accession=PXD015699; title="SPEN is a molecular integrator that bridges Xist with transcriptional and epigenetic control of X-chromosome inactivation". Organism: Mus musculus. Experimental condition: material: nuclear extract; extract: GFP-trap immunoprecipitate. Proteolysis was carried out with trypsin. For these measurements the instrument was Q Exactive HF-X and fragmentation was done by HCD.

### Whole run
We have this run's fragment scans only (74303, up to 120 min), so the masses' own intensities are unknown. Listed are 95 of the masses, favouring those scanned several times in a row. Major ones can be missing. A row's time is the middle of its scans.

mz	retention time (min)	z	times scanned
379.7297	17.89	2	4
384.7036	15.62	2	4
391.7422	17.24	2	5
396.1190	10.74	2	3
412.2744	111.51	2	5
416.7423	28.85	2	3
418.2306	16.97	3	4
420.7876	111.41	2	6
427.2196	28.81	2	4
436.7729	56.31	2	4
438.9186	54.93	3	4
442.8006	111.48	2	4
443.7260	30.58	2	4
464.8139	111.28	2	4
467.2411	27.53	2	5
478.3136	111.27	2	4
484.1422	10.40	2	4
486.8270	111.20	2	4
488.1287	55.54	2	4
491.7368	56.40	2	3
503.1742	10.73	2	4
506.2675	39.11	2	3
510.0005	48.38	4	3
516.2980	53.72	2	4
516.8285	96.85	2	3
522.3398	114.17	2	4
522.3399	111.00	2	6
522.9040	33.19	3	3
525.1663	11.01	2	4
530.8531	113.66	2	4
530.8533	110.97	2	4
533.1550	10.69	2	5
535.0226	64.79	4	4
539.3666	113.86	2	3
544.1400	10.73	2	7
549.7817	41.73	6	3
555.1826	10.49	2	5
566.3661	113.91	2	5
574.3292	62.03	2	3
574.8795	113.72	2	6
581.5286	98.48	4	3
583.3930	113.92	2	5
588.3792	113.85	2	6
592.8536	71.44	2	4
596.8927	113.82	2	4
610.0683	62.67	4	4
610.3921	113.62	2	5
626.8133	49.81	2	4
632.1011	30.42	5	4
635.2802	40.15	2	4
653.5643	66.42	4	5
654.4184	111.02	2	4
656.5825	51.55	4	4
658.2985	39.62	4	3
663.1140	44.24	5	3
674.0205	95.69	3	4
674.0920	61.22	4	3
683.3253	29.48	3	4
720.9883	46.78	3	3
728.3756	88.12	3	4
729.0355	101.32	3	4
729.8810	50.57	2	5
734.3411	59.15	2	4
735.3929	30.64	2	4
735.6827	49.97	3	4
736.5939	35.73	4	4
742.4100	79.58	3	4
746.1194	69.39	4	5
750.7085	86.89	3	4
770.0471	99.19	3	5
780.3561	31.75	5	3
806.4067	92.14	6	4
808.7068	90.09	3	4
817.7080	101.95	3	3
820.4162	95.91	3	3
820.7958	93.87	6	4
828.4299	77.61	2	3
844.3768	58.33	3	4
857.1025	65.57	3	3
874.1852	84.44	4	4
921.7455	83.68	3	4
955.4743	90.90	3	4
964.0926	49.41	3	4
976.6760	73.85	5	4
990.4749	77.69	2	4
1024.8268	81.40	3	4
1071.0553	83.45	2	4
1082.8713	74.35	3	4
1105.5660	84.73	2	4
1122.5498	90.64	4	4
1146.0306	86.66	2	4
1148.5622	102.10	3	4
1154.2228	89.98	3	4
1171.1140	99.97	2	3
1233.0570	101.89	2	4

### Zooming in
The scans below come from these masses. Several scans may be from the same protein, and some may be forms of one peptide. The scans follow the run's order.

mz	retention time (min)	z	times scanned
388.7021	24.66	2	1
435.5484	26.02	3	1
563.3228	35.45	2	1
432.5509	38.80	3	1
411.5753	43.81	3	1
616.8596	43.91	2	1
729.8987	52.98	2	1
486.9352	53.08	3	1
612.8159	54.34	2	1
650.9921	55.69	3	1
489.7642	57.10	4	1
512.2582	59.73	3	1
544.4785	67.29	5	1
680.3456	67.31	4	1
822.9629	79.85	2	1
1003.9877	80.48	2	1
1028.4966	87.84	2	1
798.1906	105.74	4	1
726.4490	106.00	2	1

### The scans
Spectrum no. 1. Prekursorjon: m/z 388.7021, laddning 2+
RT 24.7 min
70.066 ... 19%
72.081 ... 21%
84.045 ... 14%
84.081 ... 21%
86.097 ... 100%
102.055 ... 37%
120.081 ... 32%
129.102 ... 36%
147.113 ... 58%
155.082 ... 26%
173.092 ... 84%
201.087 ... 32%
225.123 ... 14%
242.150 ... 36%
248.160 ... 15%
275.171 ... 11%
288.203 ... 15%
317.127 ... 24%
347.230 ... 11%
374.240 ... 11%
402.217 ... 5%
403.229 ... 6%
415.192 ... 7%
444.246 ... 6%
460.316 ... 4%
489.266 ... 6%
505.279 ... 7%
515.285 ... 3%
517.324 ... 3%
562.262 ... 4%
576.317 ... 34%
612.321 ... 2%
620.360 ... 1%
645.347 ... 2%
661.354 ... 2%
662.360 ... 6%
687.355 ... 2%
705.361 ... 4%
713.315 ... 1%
Rank 1: AEAMNIK
Confidence: 0.99
Other possibilities: none in contention
Source protein: Lysine-specific demethylase 5B (Kdm5b, Q80Y84)
Explained peaks: 86.10 (L/I immonium) | 173.09 (a2) | 147.11 (y1) | 102.06 (E immonium) | 129.10 (y1-18) | 576.32 (y5) | 201.09 (b2) | 317.13 (internal AMN) | 84.08 (K-17 immonium) | 84.05 (E-18 immonium) | 374.24 (y3) | 505.28 (y4) | 705.36 (y6) | 687.36 (y6-18)

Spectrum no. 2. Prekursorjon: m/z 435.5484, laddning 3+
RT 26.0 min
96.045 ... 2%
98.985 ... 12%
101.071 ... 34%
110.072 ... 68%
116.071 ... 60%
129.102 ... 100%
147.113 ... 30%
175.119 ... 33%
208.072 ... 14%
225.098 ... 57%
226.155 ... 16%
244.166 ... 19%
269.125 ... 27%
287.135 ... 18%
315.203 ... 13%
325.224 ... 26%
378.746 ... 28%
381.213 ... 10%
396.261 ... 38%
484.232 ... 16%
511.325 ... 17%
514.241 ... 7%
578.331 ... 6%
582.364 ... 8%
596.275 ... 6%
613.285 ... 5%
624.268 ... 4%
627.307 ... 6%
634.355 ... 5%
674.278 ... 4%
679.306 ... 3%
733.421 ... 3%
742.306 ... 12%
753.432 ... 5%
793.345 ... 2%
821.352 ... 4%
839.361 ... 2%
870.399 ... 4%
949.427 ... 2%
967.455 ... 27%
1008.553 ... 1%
Rank 1: LSHPKDMDSFK
Confidence: 0.99
Other possibilities: none in contention
Source protein: Lysine-specific demethylase 5B (Kdm5b, Q80Y84)
Explained peaks: 129.10 (y1-18) | 110.07 (H immonium) | 147.11 (y1) | 967.46 (y8) | 484.23 (y8^2) | 742.31 (y6) | 381.21 (y3) | 596.28 (y10^2) | 870.40 (y7) | 674.28 (internal PKDMDS)

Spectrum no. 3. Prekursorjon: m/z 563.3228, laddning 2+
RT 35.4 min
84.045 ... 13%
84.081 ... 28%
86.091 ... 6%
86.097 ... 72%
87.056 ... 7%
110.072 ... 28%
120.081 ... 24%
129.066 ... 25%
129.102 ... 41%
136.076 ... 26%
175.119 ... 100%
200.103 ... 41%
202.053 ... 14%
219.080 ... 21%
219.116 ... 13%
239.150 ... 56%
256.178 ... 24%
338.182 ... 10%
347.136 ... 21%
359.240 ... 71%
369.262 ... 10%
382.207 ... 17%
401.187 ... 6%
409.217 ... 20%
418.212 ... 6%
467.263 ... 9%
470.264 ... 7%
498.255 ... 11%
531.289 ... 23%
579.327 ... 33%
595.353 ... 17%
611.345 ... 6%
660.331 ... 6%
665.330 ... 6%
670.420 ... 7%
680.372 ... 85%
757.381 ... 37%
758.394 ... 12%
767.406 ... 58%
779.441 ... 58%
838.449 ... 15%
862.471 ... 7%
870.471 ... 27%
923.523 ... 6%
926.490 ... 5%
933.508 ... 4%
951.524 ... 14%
Rank 1: VRLPEGDALR
Confidence: 0.99
Other possibilities: none in contention
Source protein: Lysine-specific demethylase 5B (Kdm5b, Q80Y84)
Explained peaks: 175.12 (y1) | 86.10 (L/I immonium) | 359.24 (y3) | 767.41 (b7) | 239.15 (b2-17) | 757.38 (y7) | 870.47 (y8) | 256.18 (b2) | 531.29 (y5) | 595.35 (b5) | 838.45 (b8) | 951.52 (b9) | 84.05 (E-18 immonium) | 369.26 (b3) | 467.26 (b9-18^2) | 660.33 (y6) | 933.51 (b9-18)
Another precursor seems to contribute: GAAM[+15.9949]VTAVAYR (2+, m/z 563.29): 129.07 (b2) | 200.10 (b3) | 338.18 (y2) | 347.14 (b4) | 409.22 (y3) | 579.33 (y5) | 680.37 (y6) | 779.44 (y7)

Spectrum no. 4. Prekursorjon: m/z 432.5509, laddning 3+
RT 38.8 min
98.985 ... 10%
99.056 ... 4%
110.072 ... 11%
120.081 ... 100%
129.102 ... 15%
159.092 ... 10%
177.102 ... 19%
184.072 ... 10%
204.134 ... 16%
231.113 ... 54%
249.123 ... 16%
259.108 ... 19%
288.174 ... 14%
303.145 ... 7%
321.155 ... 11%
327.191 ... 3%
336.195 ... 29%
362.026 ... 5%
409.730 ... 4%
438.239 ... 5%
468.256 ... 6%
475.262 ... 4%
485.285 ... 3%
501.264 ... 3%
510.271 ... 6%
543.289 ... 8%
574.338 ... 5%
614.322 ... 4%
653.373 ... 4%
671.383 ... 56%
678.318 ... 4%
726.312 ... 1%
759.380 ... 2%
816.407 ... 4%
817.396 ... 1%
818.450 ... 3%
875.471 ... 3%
Rank 1: EFGSGFPVRDGK
Confidence: 0.99
Other possibilities: none in contention
Source protein: Lysine-specific demethylase 5B (Kdm5b, Q80Y84)
Explained peaks: 120.08 (F immonium) | 671.38 (y6) | 336.20 (y6^2) | 259.11 (b2-18) | 249.12 (a2) | 204.13 (y2) | 129.10 (y1-18) | 468.26 (internal PVRD) | 510.27 (y10^2) | 438.24 (y8^2) | 574.34 (y5) | 409.73 (y7^2) | 475.26 (y4) | 653.37 (y6-18) | 875.47 (y8) | 327.19 (y6-18^2) | 501.26 (y10-18^2) | 818.45 (y7)

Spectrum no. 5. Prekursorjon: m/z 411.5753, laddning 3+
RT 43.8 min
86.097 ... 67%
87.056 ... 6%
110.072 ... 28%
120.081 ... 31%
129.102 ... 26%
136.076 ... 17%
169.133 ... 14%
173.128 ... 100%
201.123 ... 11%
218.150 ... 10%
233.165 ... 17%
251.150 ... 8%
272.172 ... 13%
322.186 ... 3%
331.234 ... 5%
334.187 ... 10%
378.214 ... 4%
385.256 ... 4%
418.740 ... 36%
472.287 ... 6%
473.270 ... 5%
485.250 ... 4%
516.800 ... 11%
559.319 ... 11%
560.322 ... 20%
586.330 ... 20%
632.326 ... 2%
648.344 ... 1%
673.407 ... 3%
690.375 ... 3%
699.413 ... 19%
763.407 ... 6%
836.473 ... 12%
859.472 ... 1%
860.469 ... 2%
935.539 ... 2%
Rank 1: SIPVHLNSLPR
Confidence: 0.99
Other possibilities: none in contention
Source protein: Lysine-specific demethylase 5B (Kdm5b, Q80Y84)
Explained peaks: 173.13 (a2) | 86.10 (L/I immonium) | 418.74 (y7^2) | 110.07 (H immonium) | 586.33 (y5) | 699.41 (y6) | 272.17 (y2) | 836.47 (y7) | 201.12 (b2) | 516.80 (y9^2) | 334.19 (internal PVH) | 251.15 (internal HL) | 472.29 (y4) | 87.06 (N immonium) | 385.26 (y3) | 935.54 (y8) | 648.34 (internal PVHLNS)

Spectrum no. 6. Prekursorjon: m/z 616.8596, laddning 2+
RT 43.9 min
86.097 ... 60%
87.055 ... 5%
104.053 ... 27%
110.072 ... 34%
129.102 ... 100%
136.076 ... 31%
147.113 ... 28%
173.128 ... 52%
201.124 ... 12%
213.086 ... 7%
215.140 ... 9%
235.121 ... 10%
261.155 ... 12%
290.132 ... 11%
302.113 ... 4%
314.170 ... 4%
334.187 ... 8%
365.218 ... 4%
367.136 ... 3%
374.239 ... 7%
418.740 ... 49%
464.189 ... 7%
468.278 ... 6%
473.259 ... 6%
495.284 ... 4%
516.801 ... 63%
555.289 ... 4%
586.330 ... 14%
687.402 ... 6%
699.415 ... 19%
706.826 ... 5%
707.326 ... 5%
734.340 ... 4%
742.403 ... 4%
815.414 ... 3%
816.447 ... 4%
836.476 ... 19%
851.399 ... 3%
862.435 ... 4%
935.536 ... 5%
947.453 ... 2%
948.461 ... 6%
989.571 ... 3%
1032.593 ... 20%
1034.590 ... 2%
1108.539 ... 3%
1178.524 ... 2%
Same neutral mass as scan 5, in a different charge state and at about the same time. Shared peaks include that scan's b2, y5, y6, y7, y7^2, y8 and y9^2.
Rank 1: SIPVHLNSLPR
Confidence: 0.99
Other possibilities: none in contention
Source protein: Lysine-specific demethylase 5B (Kdm5b, Q80Y84)
Explained peaks: 516.80 (y9^2) | 86.10 (L/I immonium) | 173.13 (a2) | 418.74 (y7^2) | 110.07 (H immonium) | 1032.59 (y9) | 699.42 (y6) | 836.48 (y7) | 586.33 (y5) | 201.12 (b2) | 334.19 (internal PVH) | 468.28 (y8^2) | 935.54 (y8) | 87.06 (N immonium)

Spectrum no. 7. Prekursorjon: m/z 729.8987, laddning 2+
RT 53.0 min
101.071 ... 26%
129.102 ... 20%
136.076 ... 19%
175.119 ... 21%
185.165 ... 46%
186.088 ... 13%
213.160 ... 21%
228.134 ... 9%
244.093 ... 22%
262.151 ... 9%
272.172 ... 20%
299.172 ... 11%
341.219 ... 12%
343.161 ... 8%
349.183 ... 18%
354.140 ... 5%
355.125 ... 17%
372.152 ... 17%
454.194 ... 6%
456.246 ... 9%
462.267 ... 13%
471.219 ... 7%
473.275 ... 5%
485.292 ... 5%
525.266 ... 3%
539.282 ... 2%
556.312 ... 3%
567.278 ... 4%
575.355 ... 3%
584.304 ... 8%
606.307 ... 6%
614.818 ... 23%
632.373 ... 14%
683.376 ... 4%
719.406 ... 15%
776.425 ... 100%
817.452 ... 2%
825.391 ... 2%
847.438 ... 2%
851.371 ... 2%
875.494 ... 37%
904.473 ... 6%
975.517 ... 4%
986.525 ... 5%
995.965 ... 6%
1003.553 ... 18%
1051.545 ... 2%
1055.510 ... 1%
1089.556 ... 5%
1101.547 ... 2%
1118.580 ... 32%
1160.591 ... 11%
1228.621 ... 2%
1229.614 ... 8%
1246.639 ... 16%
Rank 1: LVQDQVGSGLLSSR
Confidence: 0.99
Other possibilities: none in contention
Source protein: Lysine-specific demethylase 5B (Kdm5b, Q80Y84)
Explained peaks: 776.43 (y8) | 185.17 (a2) | 875.49 (y9) | 1118.58 (y11) | 101.07 (Q immonium) | 614.82 (y12-18^2) | 244.09 (internal QD) | 213.16 (b2) | 175.12 (y1) | 349.18 (y3) | 1003.55 (y10) | 372.15 (internal QDQ) | 1246.64 (y12) | 719.41 (y7) | 632.37 (y6) | 462.27 (y4) | 341.22 (b3) | 228.13 (internal VQ) | 456.25 (b4) | 262.15 (y2) | 1229.61 (y12-17) | 343.16 (internal VQD) | 584.30 (b5) | 471.22 (internal VQDQ) | 986.53 (y10-17) | 683.38 (b6) | 567.28 (b5-17) | 575.36 (y5) | 556.31 (a5) | 1101.55 (y11-17) | 1228.62 (y12-18)

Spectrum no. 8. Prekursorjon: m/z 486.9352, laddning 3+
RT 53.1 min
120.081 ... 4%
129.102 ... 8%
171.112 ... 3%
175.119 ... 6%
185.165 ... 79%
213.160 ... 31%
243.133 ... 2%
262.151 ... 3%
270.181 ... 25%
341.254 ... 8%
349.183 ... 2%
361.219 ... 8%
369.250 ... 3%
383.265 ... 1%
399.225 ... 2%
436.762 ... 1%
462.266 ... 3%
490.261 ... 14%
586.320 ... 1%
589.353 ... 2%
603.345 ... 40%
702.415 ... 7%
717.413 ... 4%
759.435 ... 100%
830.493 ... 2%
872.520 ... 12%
The same neutral mass as scan 7, at another charge and at about the same time. Shared peaks include that scan's b2, y1, y2, y3 and y4.
Rank 1: LVQDQVGSGLLSSR
Confidence: 0.90
Other possibilities: none in contention
Source protein: Lysine-specific demethylase 5B (Kdm5b, Q80Y84)
Explained peaks: 185.17 (a2) | 213.16 (b2) | 175.12 (y1) | 262.15 (y2) | 462.27 (y4) | 349.18 (y3)
Another precursor seems to contribute: VLGVLEVSR (2+, m/z 486.30): 270.18 (b3) | 361.22 (y3) | 369.25 (b4) | 490.26 (y4) | 603.35 (y5) | 702.42 (y6) | 759.44 (y7) | 872.52 (y8)

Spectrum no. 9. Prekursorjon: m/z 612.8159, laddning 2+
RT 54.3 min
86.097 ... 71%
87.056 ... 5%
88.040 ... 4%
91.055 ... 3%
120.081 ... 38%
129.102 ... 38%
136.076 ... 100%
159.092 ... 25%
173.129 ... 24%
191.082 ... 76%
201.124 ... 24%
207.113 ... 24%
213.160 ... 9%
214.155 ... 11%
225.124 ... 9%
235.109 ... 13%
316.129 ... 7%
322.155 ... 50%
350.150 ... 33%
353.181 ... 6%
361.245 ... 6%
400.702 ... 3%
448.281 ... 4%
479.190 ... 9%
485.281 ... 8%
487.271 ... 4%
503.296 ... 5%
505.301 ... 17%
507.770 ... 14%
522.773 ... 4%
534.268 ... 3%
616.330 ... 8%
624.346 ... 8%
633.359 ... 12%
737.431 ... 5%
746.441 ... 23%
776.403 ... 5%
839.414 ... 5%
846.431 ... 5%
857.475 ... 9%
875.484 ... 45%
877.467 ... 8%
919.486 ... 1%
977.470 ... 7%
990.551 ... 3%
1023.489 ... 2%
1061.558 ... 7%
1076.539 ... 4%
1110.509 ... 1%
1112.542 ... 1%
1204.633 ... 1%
Rank 1: YWELQGSTLK
Confidence: 0.99
Other possibilities: none in contention
Source protein: Lysine-specific demethylase 5B (Kdm5b, Q80Y84)
Explained peaks: 136.08 (Y immonium) | 86.10 (L/I immonium) | 322.16 (a2) | 875.48 (y8) | 129.10 (y1-18) | 350.15 (b2) | 159.09 (W immonium) | 746.44 (y7) | 505.30 (y5) | 633.36 (y6) | 857.48 (y8-18) | 479.19 (b3) | 616.33 (y6-17) | 1061.56 (y9) | 316.13 (internal WE) | 361.25 (y3) | 448.28 (y4) | 522.77 (y9-17^2)

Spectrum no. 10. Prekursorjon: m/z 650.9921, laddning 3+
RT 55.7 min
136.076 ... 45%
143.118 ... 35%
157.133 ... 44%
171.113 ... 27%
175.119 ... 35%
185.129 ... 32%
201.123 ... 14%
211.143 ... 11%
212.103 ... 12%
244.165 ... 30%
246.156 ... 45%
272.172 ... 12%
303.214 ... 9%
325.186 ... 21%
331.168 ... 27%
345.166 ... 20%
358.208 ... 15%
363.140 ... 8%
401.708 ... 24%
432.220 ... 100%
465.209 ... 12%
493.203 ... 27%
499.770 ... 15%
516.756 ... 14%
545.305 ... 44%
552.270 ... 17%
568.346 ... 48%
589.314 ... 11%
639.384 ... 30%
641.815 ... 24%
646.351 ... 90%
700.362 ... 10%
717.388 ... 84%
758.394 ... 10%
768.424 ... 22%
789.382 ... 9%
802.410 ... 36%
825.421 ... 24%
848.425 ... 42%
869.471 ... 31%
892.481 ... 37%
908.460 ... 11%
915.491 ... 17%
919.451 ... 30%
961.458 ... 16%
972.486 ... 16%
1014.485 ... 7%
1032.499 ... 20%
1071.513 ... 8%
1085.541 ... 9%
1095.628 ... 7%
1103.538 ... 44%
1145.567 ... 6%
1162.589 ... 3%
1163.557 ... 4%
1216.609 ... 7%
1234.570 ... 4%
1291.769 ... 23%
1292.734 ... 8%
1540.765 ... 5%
Rank 1: ALMESKETAAAMATLGEAR
Confidence: 0.99
Other possibilities: none in contention
Source protein: Lysine-specific demethylase 5B (Kdm5b, Q80Y84)
Explained peaks: 432.22 (y4) | 646.35 (y6) | 717.39 (y7) | 246.16 (y2) | 545.31 (y5) | 1103.54 (b11) | 157.13 (a2) | 848.43 (y8) | 175.12 (y1) | 143.12 (internal LG-28) | 185.13 (b2) | 171.11 (internal LG) | 1032.50 (b10) | 552.27 (b11^2) | 972.49 (y10-18) | 961.46 (b9) | 516.76 (b10^2) | 700.36 (y7-17) | 789.38 (b7) | 1085.54 (b11-18) | 1014.49 (b10-18) | 1145.57 (y12-17) | 1234.57 (b12) | 1162.59 (y12)

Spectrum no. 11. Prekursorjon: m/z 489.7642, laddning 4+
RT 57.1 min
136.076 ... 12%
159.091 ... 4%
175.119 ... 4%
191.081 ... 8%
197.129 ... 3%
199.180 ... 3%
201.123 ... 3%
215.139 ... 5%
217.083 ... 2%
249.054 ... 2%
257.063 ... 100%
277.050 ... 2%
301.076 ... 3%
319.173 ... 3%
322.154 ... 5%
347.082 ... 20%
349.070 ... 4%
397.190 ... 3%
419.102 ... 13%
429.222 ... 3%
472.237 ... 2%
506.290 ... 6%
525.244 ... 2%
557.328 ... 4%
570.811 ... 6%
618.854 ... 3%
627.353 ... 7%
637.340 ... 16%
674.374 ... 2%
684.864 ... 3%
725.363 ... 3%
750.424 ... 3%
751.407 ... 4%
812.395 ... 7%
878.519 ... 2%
Rank 1: YWELQGSTLKIPHVER
Confidence: 0.90
Other possibilities: none in contention
Source protein: Lysine-specific demethylase 5B (Kdm5b, Q80Y84)
Explained peaks: 637.34 (y5) | 136.08 (Y immonium) | 322.15 (a2) | 159.09 (W immonium) | 175.12 (y1) | 750.42 (y6) | 319.17 (y5^2) | 618.85 (y11^2) | 674.37 (y12-17^2) | 878.52 (y7)
Another precursor seems to contribute: LKDSLVSSLQFCK (3+, m/z 489.93): 397.19 (y3) | 525.24 (y4) | 557.33 (b5) | 725.36 (y6) | 812.40 (y7)

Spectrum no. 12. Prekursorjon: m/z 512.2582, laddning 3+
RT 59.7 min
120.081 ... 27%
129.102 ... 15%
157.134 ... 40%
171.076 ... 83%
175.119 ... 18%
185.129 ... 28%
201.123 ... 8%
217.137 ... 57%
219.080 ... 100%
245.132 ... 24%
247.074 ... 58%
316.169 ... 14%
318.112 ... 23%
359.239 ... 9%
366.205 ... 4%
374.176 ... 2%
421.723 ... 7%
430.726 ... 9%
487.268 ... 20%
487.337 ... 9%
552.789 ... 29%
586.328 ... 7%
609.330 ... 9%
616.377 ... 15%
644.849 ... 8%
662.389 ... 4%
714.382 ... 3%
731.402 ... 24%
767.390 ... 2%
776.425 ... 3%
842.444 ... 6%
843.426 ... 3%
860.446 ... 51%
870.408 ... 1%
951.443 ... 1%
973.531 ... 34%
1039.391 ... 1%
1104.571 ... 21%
Rank 1: DMAIMIEDEKALR
Confidence: 0.99
Other possibilities: none in contention
Source protein: Lysine-specific demethylase 5B (Kdm5b, Q80Y84)
Explained peaks: 219.08 (a2) | 247.07 (b2) | 217.14 (internal IM-28) | 860.45 (y7) | 157.13 (internal AI-28) | 973.53 (y8) | 552.79 (y9^2) | 185.13 (internal AI) | 245.13 (internal IM) | 731.40 (y6) | 318.11 (b3) | 1104.57 (y9) | 487.27 (y8^2) | 175.12 (y1) | 616.38 (y5) | 316.17 (internal MAI) | 609.33 (y10^2) | 359.24 (y3) | 487.34 (y4) | 430.73 (y7^2) | 644.85 (y11^2) | 421.72 (y7-18^2) | 842.44 (y7-18) | 366.21 (y6^2) | 714.38 (y6-17) | 843.43 (y7-17) | 374.18 (internal MIE)

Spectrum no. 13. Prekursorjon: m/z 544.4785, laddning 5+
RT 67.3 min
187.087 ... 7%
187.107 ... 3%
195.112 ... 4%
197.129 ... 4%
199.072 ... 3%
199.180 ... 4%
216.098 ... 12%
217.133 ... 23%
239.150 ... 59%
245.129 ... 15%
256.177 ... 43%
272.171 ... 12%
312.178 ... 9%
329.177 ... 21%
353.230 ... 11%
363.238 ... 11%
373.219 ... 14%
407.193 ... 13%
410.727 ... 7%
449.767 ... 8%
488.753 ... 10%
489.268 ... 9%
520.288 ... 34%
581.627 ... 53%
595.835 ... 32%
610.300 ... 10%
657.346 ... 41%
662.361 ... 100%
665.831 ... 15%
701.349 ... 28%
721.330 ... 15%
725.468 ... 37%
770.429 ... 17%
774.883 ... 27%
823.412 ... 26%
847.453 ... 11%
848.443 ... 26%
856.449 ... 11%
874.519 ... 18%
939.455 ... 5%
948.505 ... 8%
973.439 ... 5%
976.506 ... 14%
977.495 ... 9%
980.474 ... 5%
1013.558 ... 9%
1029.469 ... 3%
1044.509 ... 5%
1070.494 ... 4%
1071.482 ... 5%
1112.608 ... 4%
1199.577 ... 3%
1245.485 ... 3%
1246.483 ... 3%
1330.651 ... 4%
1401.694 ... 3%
Rank 1: VRPPPDWQPPFACDVDKLHFTPR
Confidence: 0.99
Other possibilities: none in contention
Source protein: Lysine-specific demethylase 5B (Kdm5b, Q80Y84)
Explained peaks: 662.36 (b6) | 239.15 (b2-17) | 581.63 (y15^3) | 256.18 (b2) | 657.35 (y5) | 520.29 (y4) | 701.35 (y12^2) | 774.88 (y13^2) | 823.41 (y14^2) | 848.44 (b7) | 217.13 (b4-17^2) | 329.18 (y5^2) | 770.43 (y6) | 721.33 (internal PPPDWQ) | 245.13 (internal PF) | 665.83 (y11^2) | 373.22 (y3) | 976.51 (b8) | 407.19 (internal PPPD) | 272.17 (y2) | 353.23 (b3) | 488.75 (b8^2) | 1013.56 (y8) | 948.51 (a8) | 449.77 (y7^2) | 195.11 (internal PP) | 1330.65 (y11) | 1401.69 (y12)

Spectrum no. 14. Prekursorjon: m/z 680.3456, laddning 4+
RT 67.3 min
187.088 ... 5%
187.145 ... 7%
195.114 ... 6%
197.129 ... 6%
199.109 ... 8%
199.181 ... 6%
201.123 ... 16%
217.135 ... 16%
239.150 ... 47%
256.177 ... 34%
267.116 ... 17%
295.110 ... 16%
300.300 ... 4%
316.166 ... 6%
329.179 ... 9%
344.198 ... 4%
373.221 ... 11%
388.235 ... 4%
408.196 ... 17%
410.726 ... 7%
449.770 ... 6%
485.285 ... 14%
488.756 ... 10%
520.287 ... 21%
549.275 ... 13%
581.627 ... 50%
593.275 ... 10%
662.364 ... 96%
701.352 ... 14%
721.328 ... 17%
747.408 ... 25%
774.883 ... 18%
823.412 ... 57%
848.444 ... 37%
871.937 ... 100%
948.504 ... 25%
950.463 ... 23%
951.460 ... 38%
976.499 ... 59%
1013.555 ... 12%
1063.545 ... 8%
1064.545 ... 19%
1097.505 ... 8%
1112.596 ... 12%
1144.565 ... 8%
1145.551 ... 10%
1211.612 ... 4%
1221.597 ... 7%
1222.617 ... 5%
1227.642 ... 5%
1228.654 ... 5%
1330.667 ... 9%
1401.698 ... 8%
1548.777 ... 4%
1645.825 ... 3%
Same neutral mass as scan 13, at another charge and at about the same time. Recurring here: that scan's y7^2, y8, y11, y12, y12^2, y13^2, y14^2 and y15^3.
Rank 1: VRPPPDWQPPFACDVDKLHFTPR
Confidence: 0.99
Other possibilities: none in contention
Source protein: Lysine-specific demethylase 5B (Kdm5b, Q80Y84)
Explained peaks: 871.94 (y15^2) | 662.36 (b6) | 976.50 (b8) | 823.41 (y14^2) | 581.63 (y15^3) | 239.15 (b2-17) | 848.44 (b7) | 256.18 (b2) | 948.50 (a8) | 520.29 (y4) | 774.88 (y13^2) | 721.33 (internal PPPDWQ) | 217.14 (b4-17^2) | 701.35 (y12^2) | 549.28 (y14^3) | 1013.56 (y8) | 373.22 (y3) | 593.28 (internal PPPDW) | 488.76 (b8^2) | 1330.67 (y11) | 329.18 (y5^2) | 1401.70 (y12) | 199.11 (internal TP) | 449.77 (y7^2) | 316.17 (internal PFA) | 195.11 (internal PP) | 1228.65 (y10 iso1) | 1227.64 (y10) | 1548.78 (y13) | 1645.83 (y14)

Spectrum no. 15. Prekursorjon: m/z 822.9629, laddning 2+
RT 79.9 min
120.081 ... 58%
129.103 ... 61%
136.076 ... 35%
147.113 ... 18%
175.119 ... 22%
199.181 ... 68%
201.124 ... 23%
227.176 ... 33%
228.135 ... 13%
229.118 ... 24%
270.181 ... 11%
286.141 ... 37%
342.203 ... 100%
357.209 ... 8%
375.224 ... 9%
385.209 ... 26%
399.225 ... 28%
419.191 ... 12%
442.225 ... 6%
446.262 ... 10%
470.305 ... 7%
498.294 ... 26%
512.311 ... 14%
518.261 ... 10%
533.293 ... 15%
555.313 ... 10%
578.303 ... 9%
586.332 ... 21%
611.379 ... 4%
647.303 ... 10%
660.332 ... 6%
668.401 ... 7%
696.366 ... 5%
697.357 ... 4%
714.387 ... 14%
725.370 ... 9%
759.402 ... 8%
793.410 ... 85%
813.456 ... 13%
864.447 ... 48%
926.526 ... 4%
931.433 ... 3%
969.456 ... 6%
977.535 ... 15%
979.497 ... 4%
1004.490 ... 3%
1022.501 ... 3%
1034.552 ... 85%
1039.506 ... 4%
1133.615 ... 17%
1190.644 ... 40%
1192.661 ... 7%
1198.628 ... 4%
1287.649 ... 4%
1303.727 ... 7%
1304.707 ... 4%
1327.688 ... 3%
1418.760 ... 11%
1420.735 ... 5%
Rank 1: LIDLGVGLAPYSAVEK
Confidence: 0.99
Other possibilities: none in contention
Source protein: Lysine-specific demethylase 5B (Kdm5b, Q80Y84)
Explained peaks: 342.20 (b3) | 793.41 (y7) | 1034.55 (y10) | 199.18 (a2) | 129.10 (y1-18) | 864.45 (y8) | 1190.64 (y12) | 286.14 (internal DLG) | 136.08 (Y immonium) | 227.18 (b2) | 399.23 (internal IDLG) | 385.21 (internal DLGV) | 229.12 (internal ID) | 201.12 (internal ID-28) | 147.11 (y1) | 1133.62 (y11) | 533.29 (y5) | 977.54 (y9) | 512.31 (b5) | 419.19 (internal APYS) | 1418.76 (y14) | 270.18 (internal LGV) | 446.26 (y4) | 518.26 (internal PYSAV) | 647.30 (internal PYSAVE) | 375.22 (y3) | 668.40 (b7) | 1303.73 (y13) | 611.38 (b6)

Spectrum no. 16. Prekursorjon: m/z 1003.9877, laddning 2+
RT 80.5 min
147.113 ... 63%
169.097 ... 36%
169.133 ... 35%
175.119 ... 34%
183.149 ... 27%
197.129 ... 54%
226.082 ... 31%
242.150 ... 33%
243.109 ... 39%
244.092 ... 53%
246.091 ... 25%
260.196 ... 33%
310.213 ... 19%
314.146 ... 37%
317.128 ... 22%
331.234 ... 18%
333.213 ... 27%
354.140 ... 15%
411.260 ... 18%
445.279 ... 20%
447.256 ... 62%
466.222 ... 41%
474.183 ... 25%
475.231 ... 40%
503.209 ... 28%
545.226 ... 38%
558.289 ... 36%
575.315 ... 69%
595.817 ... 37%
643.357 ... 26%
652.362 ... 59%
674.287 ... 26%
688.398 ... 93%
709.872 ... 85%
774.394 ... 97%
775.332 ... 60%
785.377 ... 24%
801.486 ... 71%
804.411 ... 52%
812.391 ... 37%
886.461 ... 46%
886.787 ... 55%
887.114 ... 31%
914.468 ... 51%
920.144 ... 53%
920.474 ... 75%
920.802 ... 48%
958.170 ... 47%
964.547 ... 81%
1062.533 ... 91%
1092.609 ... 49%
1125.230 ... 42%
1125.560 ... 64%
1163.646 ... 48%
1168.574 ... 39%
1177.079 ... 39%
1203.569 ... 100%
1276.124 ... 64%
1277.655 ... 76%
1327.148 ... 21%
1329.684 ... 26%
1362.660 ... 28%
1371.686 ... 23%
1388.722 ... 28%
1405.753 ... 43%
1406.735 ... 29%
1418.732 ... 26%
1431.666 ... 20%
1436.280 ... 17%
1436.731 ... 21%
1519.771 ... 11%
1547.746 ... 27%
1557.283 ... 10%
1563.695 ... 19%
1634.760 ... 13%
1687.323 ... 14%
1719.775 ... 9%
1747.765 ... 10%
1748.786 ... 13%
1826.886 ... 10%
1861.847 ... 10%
Rank 1: YRYTLDDLYPMMNALK
Confidence: 0.90
Other possibilities: none in contention
Source protein: Lysine-specific demethylase 5B (Kdm5b, Q80Y84)
Explained peaks: 1203.57 (b9) | 147.11 (y1) | 804.41 (y7) | 812.39 (b6) | 260.20 (y2) | 445.28 (y4) | 1431.67 (b11) | 331.23 (y3) | 1747.77 (b14) | 1826.89 (y15-17)

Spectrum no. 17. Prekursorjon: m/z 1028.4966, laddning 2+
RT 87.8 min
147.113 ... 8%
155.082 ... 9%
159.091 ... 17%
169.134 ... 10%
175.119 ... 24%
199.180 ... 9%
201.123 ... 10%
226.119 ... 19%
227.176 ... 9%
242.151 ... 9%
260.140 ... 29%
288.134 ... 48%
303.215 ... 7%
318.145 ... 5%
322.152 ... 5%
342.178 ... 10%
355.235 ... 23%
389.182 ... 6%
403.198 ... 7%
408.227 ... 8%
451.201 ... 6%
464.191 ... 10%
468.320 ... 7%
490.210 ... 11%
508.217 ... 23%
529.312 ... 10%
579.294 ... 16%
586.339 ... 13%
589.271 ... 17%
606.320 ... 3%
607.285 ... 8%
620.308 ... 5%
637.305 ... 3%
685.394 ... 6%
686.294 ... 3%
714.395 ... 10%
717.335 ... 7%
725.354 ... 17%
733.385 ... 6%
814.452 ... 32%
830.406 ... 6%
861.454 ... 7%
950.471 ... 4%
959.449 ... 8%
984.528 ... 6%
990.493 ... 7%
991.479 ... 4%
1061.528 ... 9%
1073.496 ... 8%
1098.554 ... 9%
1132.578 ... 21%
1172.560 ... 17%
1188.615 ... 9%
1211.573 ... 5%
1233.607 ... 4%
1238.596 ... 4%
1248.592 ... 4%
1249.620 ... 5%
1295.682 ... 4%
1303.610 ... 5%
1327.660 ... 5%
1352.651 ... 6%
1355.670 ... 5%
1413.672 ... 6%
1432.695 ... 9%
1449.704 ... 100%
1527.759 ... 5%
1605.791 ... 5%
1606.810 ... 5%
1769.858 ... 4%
Rank 1: TWYGVPGYAAEQLENVMK
Confidence: 0.99
Other possibilities: none in contention
Source protein: Lysine-specific demethylase 5B (Kdm5b, Q80Y84)
Explained peaks: 1449.70 (y13) | 288.13 (b2) | 260.14 (a2) | 508.22 (b4) | 1132.58 (y10) | 725.35 (y13^2) | 159.09 (W immonium) | 589.27 (b5-18) | 579.29 (a5) | 490.21 (b4-18) | 155.08 (internal PG) | 1432.70 (y13-17) | 242.15 (internal QL) | 1061.53 (y9) | 607.29 (b5) | 147.11 (y1) | 990.49 (y8) | 861.45 (y7) | 451.20 (b3) | 733.39 (y6) | 1352.65 (y12) | 389.18 (internal PGYA) | 318.15 (internal PGY) | 620.31 (y5) | 1605.79 (y15)

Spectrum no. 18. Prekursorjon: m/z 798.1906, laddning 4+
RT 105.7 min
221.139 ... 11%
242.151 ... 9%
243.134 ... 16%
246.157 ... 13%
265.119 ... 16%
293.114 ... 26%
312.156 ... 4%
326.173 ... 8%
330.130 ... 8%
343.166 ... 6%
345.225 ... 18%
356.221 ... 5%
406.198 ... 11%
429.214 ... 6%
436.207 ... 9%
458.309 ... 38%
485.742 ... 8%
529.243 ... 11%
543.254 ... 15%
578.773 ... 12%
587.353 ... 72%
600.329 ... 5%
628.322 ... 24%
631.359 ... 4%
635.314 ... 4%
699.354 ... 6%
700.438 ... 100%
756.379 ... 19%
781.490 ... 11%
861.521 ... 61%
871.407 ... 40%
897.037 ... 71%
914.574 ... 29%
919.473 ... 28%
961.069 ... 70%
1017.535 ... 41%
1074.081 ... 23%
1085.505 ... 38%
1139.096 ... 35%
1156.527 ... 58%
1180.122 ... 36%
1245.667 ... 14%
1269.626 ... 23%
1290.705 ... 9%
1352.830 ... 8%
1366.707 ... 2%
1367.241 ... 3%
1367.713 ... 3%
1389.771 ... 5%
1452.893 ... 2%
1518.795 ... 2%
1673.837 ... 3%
Rank 1: ARDWVQDVDALQAGGRVPVLETLIELVAR
Confidence: 0.99
Other possibilities: none in contention
Source protein: Lysine-specific demethylase 5B (Kdm5b, Q80Y84)
Explained peaks: 700.44 (y6) | 587.35 (y5) | 897.04 (y17^2) | 961.07 (y18^2) | 861.52 (y16^2) | 1017.54 (b19^2) | 871.41 (b7) | 1085.51 (b9) | 458.31 (y4) | 1180.12 (b22-18^2) | 914.57 (y8) | 919.47 (b17^2) | 628.32 (b5) | 1269.63 (b11) | 1074.08 (b20^2) | 756.38 (b6) | 345.23 (y3) | 243.13 (internal LE) | 543.25 (b9^2) | 1245.67 (b23^2) | 246.16 (y2) | 578.77 (b10^2) | 529.24 (internal DWVQ) | 436.21 (b7^2) | 242.15 (internal LQ) | 1352.83 (y12) | 485.74 (b8^2) | 330.13 (internal DVD) | 699.35 (b12^2) | 356.22 (internal LIE) | 600.33 (a5) | 635.31 (b11^2)

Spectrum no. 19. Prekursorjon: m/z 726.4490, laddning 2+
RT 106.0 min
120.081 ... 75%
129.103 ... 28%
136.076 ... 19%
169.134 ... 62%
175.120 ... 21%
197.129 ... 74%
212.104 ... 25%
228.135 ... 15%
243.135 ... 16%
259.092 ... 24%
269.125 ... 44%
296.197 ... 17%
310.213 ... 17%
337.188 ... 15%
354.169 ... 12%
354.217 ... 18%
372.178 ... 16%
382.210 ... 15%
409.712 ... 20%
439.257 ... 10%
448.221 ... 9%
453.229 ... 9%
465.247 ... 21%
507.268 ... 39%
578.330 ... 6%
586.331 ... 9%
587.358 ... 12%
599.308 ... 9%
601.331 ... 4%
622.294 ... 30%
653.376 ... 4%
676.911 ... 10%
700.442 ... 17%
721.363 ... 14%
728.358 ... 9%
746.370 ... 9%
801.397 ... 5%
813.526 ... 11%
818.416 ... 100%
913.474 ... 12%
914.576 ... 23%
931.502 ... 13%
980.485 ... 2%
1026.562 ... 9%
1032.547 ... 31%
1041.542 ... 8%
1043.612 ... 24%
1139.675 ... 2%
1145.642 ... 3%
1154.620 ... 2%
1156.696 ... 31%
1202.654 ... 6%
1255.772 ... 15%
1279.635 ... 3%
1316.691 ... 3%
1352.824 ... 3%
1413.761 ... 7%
Compared with scan 18, the neutral mass is about 1737.85 Da lighter. The peaks in common include that scan's y5, y6, y8 and y12.
Rank 1: VPVLETLIELVAR
Confidence: 0.90
Other possibilities: none in contention
Source protein: Lysine-specific demethylase 5B (Kdm5b, Q80Y84)
Explained peaks: 197.13 (b2) | 169.13 (a2) | 1156.70 (y10) | 1043.61 (y9) | 914.58 (y8) | 175.12 (y1) | 296.20 (b3) | 310.21 (internal PVL) | 700.44 (y6) | 1255.77 (y11) | 587.36 (y5) | 813.53 (y7) | 439.26 (internal PVLE) | 676.91 (y12^2) | 1352.82 (y12) | 1139.68 (y10-17)

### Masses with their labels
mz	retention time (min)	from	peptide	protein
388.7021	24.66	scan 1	AEAMNIK	Kdm5b
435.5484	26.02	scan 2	LSHPKDMDSFK	Kdm5b
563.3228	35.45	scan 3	VRLPEGDALR	Kdm5b
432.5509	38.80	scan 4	EFGSGFPVRDGK	Kdm5b
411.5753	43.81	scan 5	SIPVHLNSLPR	Kdm5b
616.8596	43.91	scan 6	SIPVHLNSLPR	Kdm5b
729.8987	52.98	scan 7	LVQDQVGSGLLSSR	Kdm5b
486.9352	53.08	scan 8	LVQDQVGSGLLSSR	Kdm5b
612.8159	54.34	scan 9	YWELQGSTLK	Kdm5b
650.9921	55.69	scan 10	ALMESKETAAAMATLGEAR	Kdm5b
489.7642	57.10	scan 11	YWELQGSTLKIPHVER	Kdm5b
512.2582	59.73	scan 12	DMAIMIEDEKALR	Kdm5b
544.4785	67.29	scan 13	VRPPPDWQPPFACDVDKLHFTPR	Kdm5b
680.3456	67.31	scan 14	VRPPPDWQPPFACDVDKLHFTPR	Kdm5b
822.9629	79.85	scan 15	LIDLGVGLAPYSAVEK	Kdm5b
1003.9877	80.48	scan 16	YRYTLDDLYPMMNALK	Kdm5b
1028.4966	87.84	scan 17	TWYGVPGYAAEQLENVMK	Kdm5b
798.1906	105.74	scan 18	ARDWVQDVDALQAGGRVPVLETLIELVAR	Kdm5b
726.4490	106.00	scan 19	VPVLETLIELVAR	Kdm5b

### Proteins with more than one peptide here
- Scans 1, 2, 3, 4, 5, 6, 7, 8, 9, 10, 11, 12, 13, 14, 15, 16, 17, 18 and 19: 16 peptides of Lysine-specific demethylase 5B (Kdm5b, Q80Y84). These scans cover residues 64-86, 110-125, 236-242, 433-444, 518-535, 654-666, 734-749, 941-956, 1017-1045, 1048-1058, 1131-1149, 1244-1253, 1277-1290 and 1440-1450 of its 1544 residues.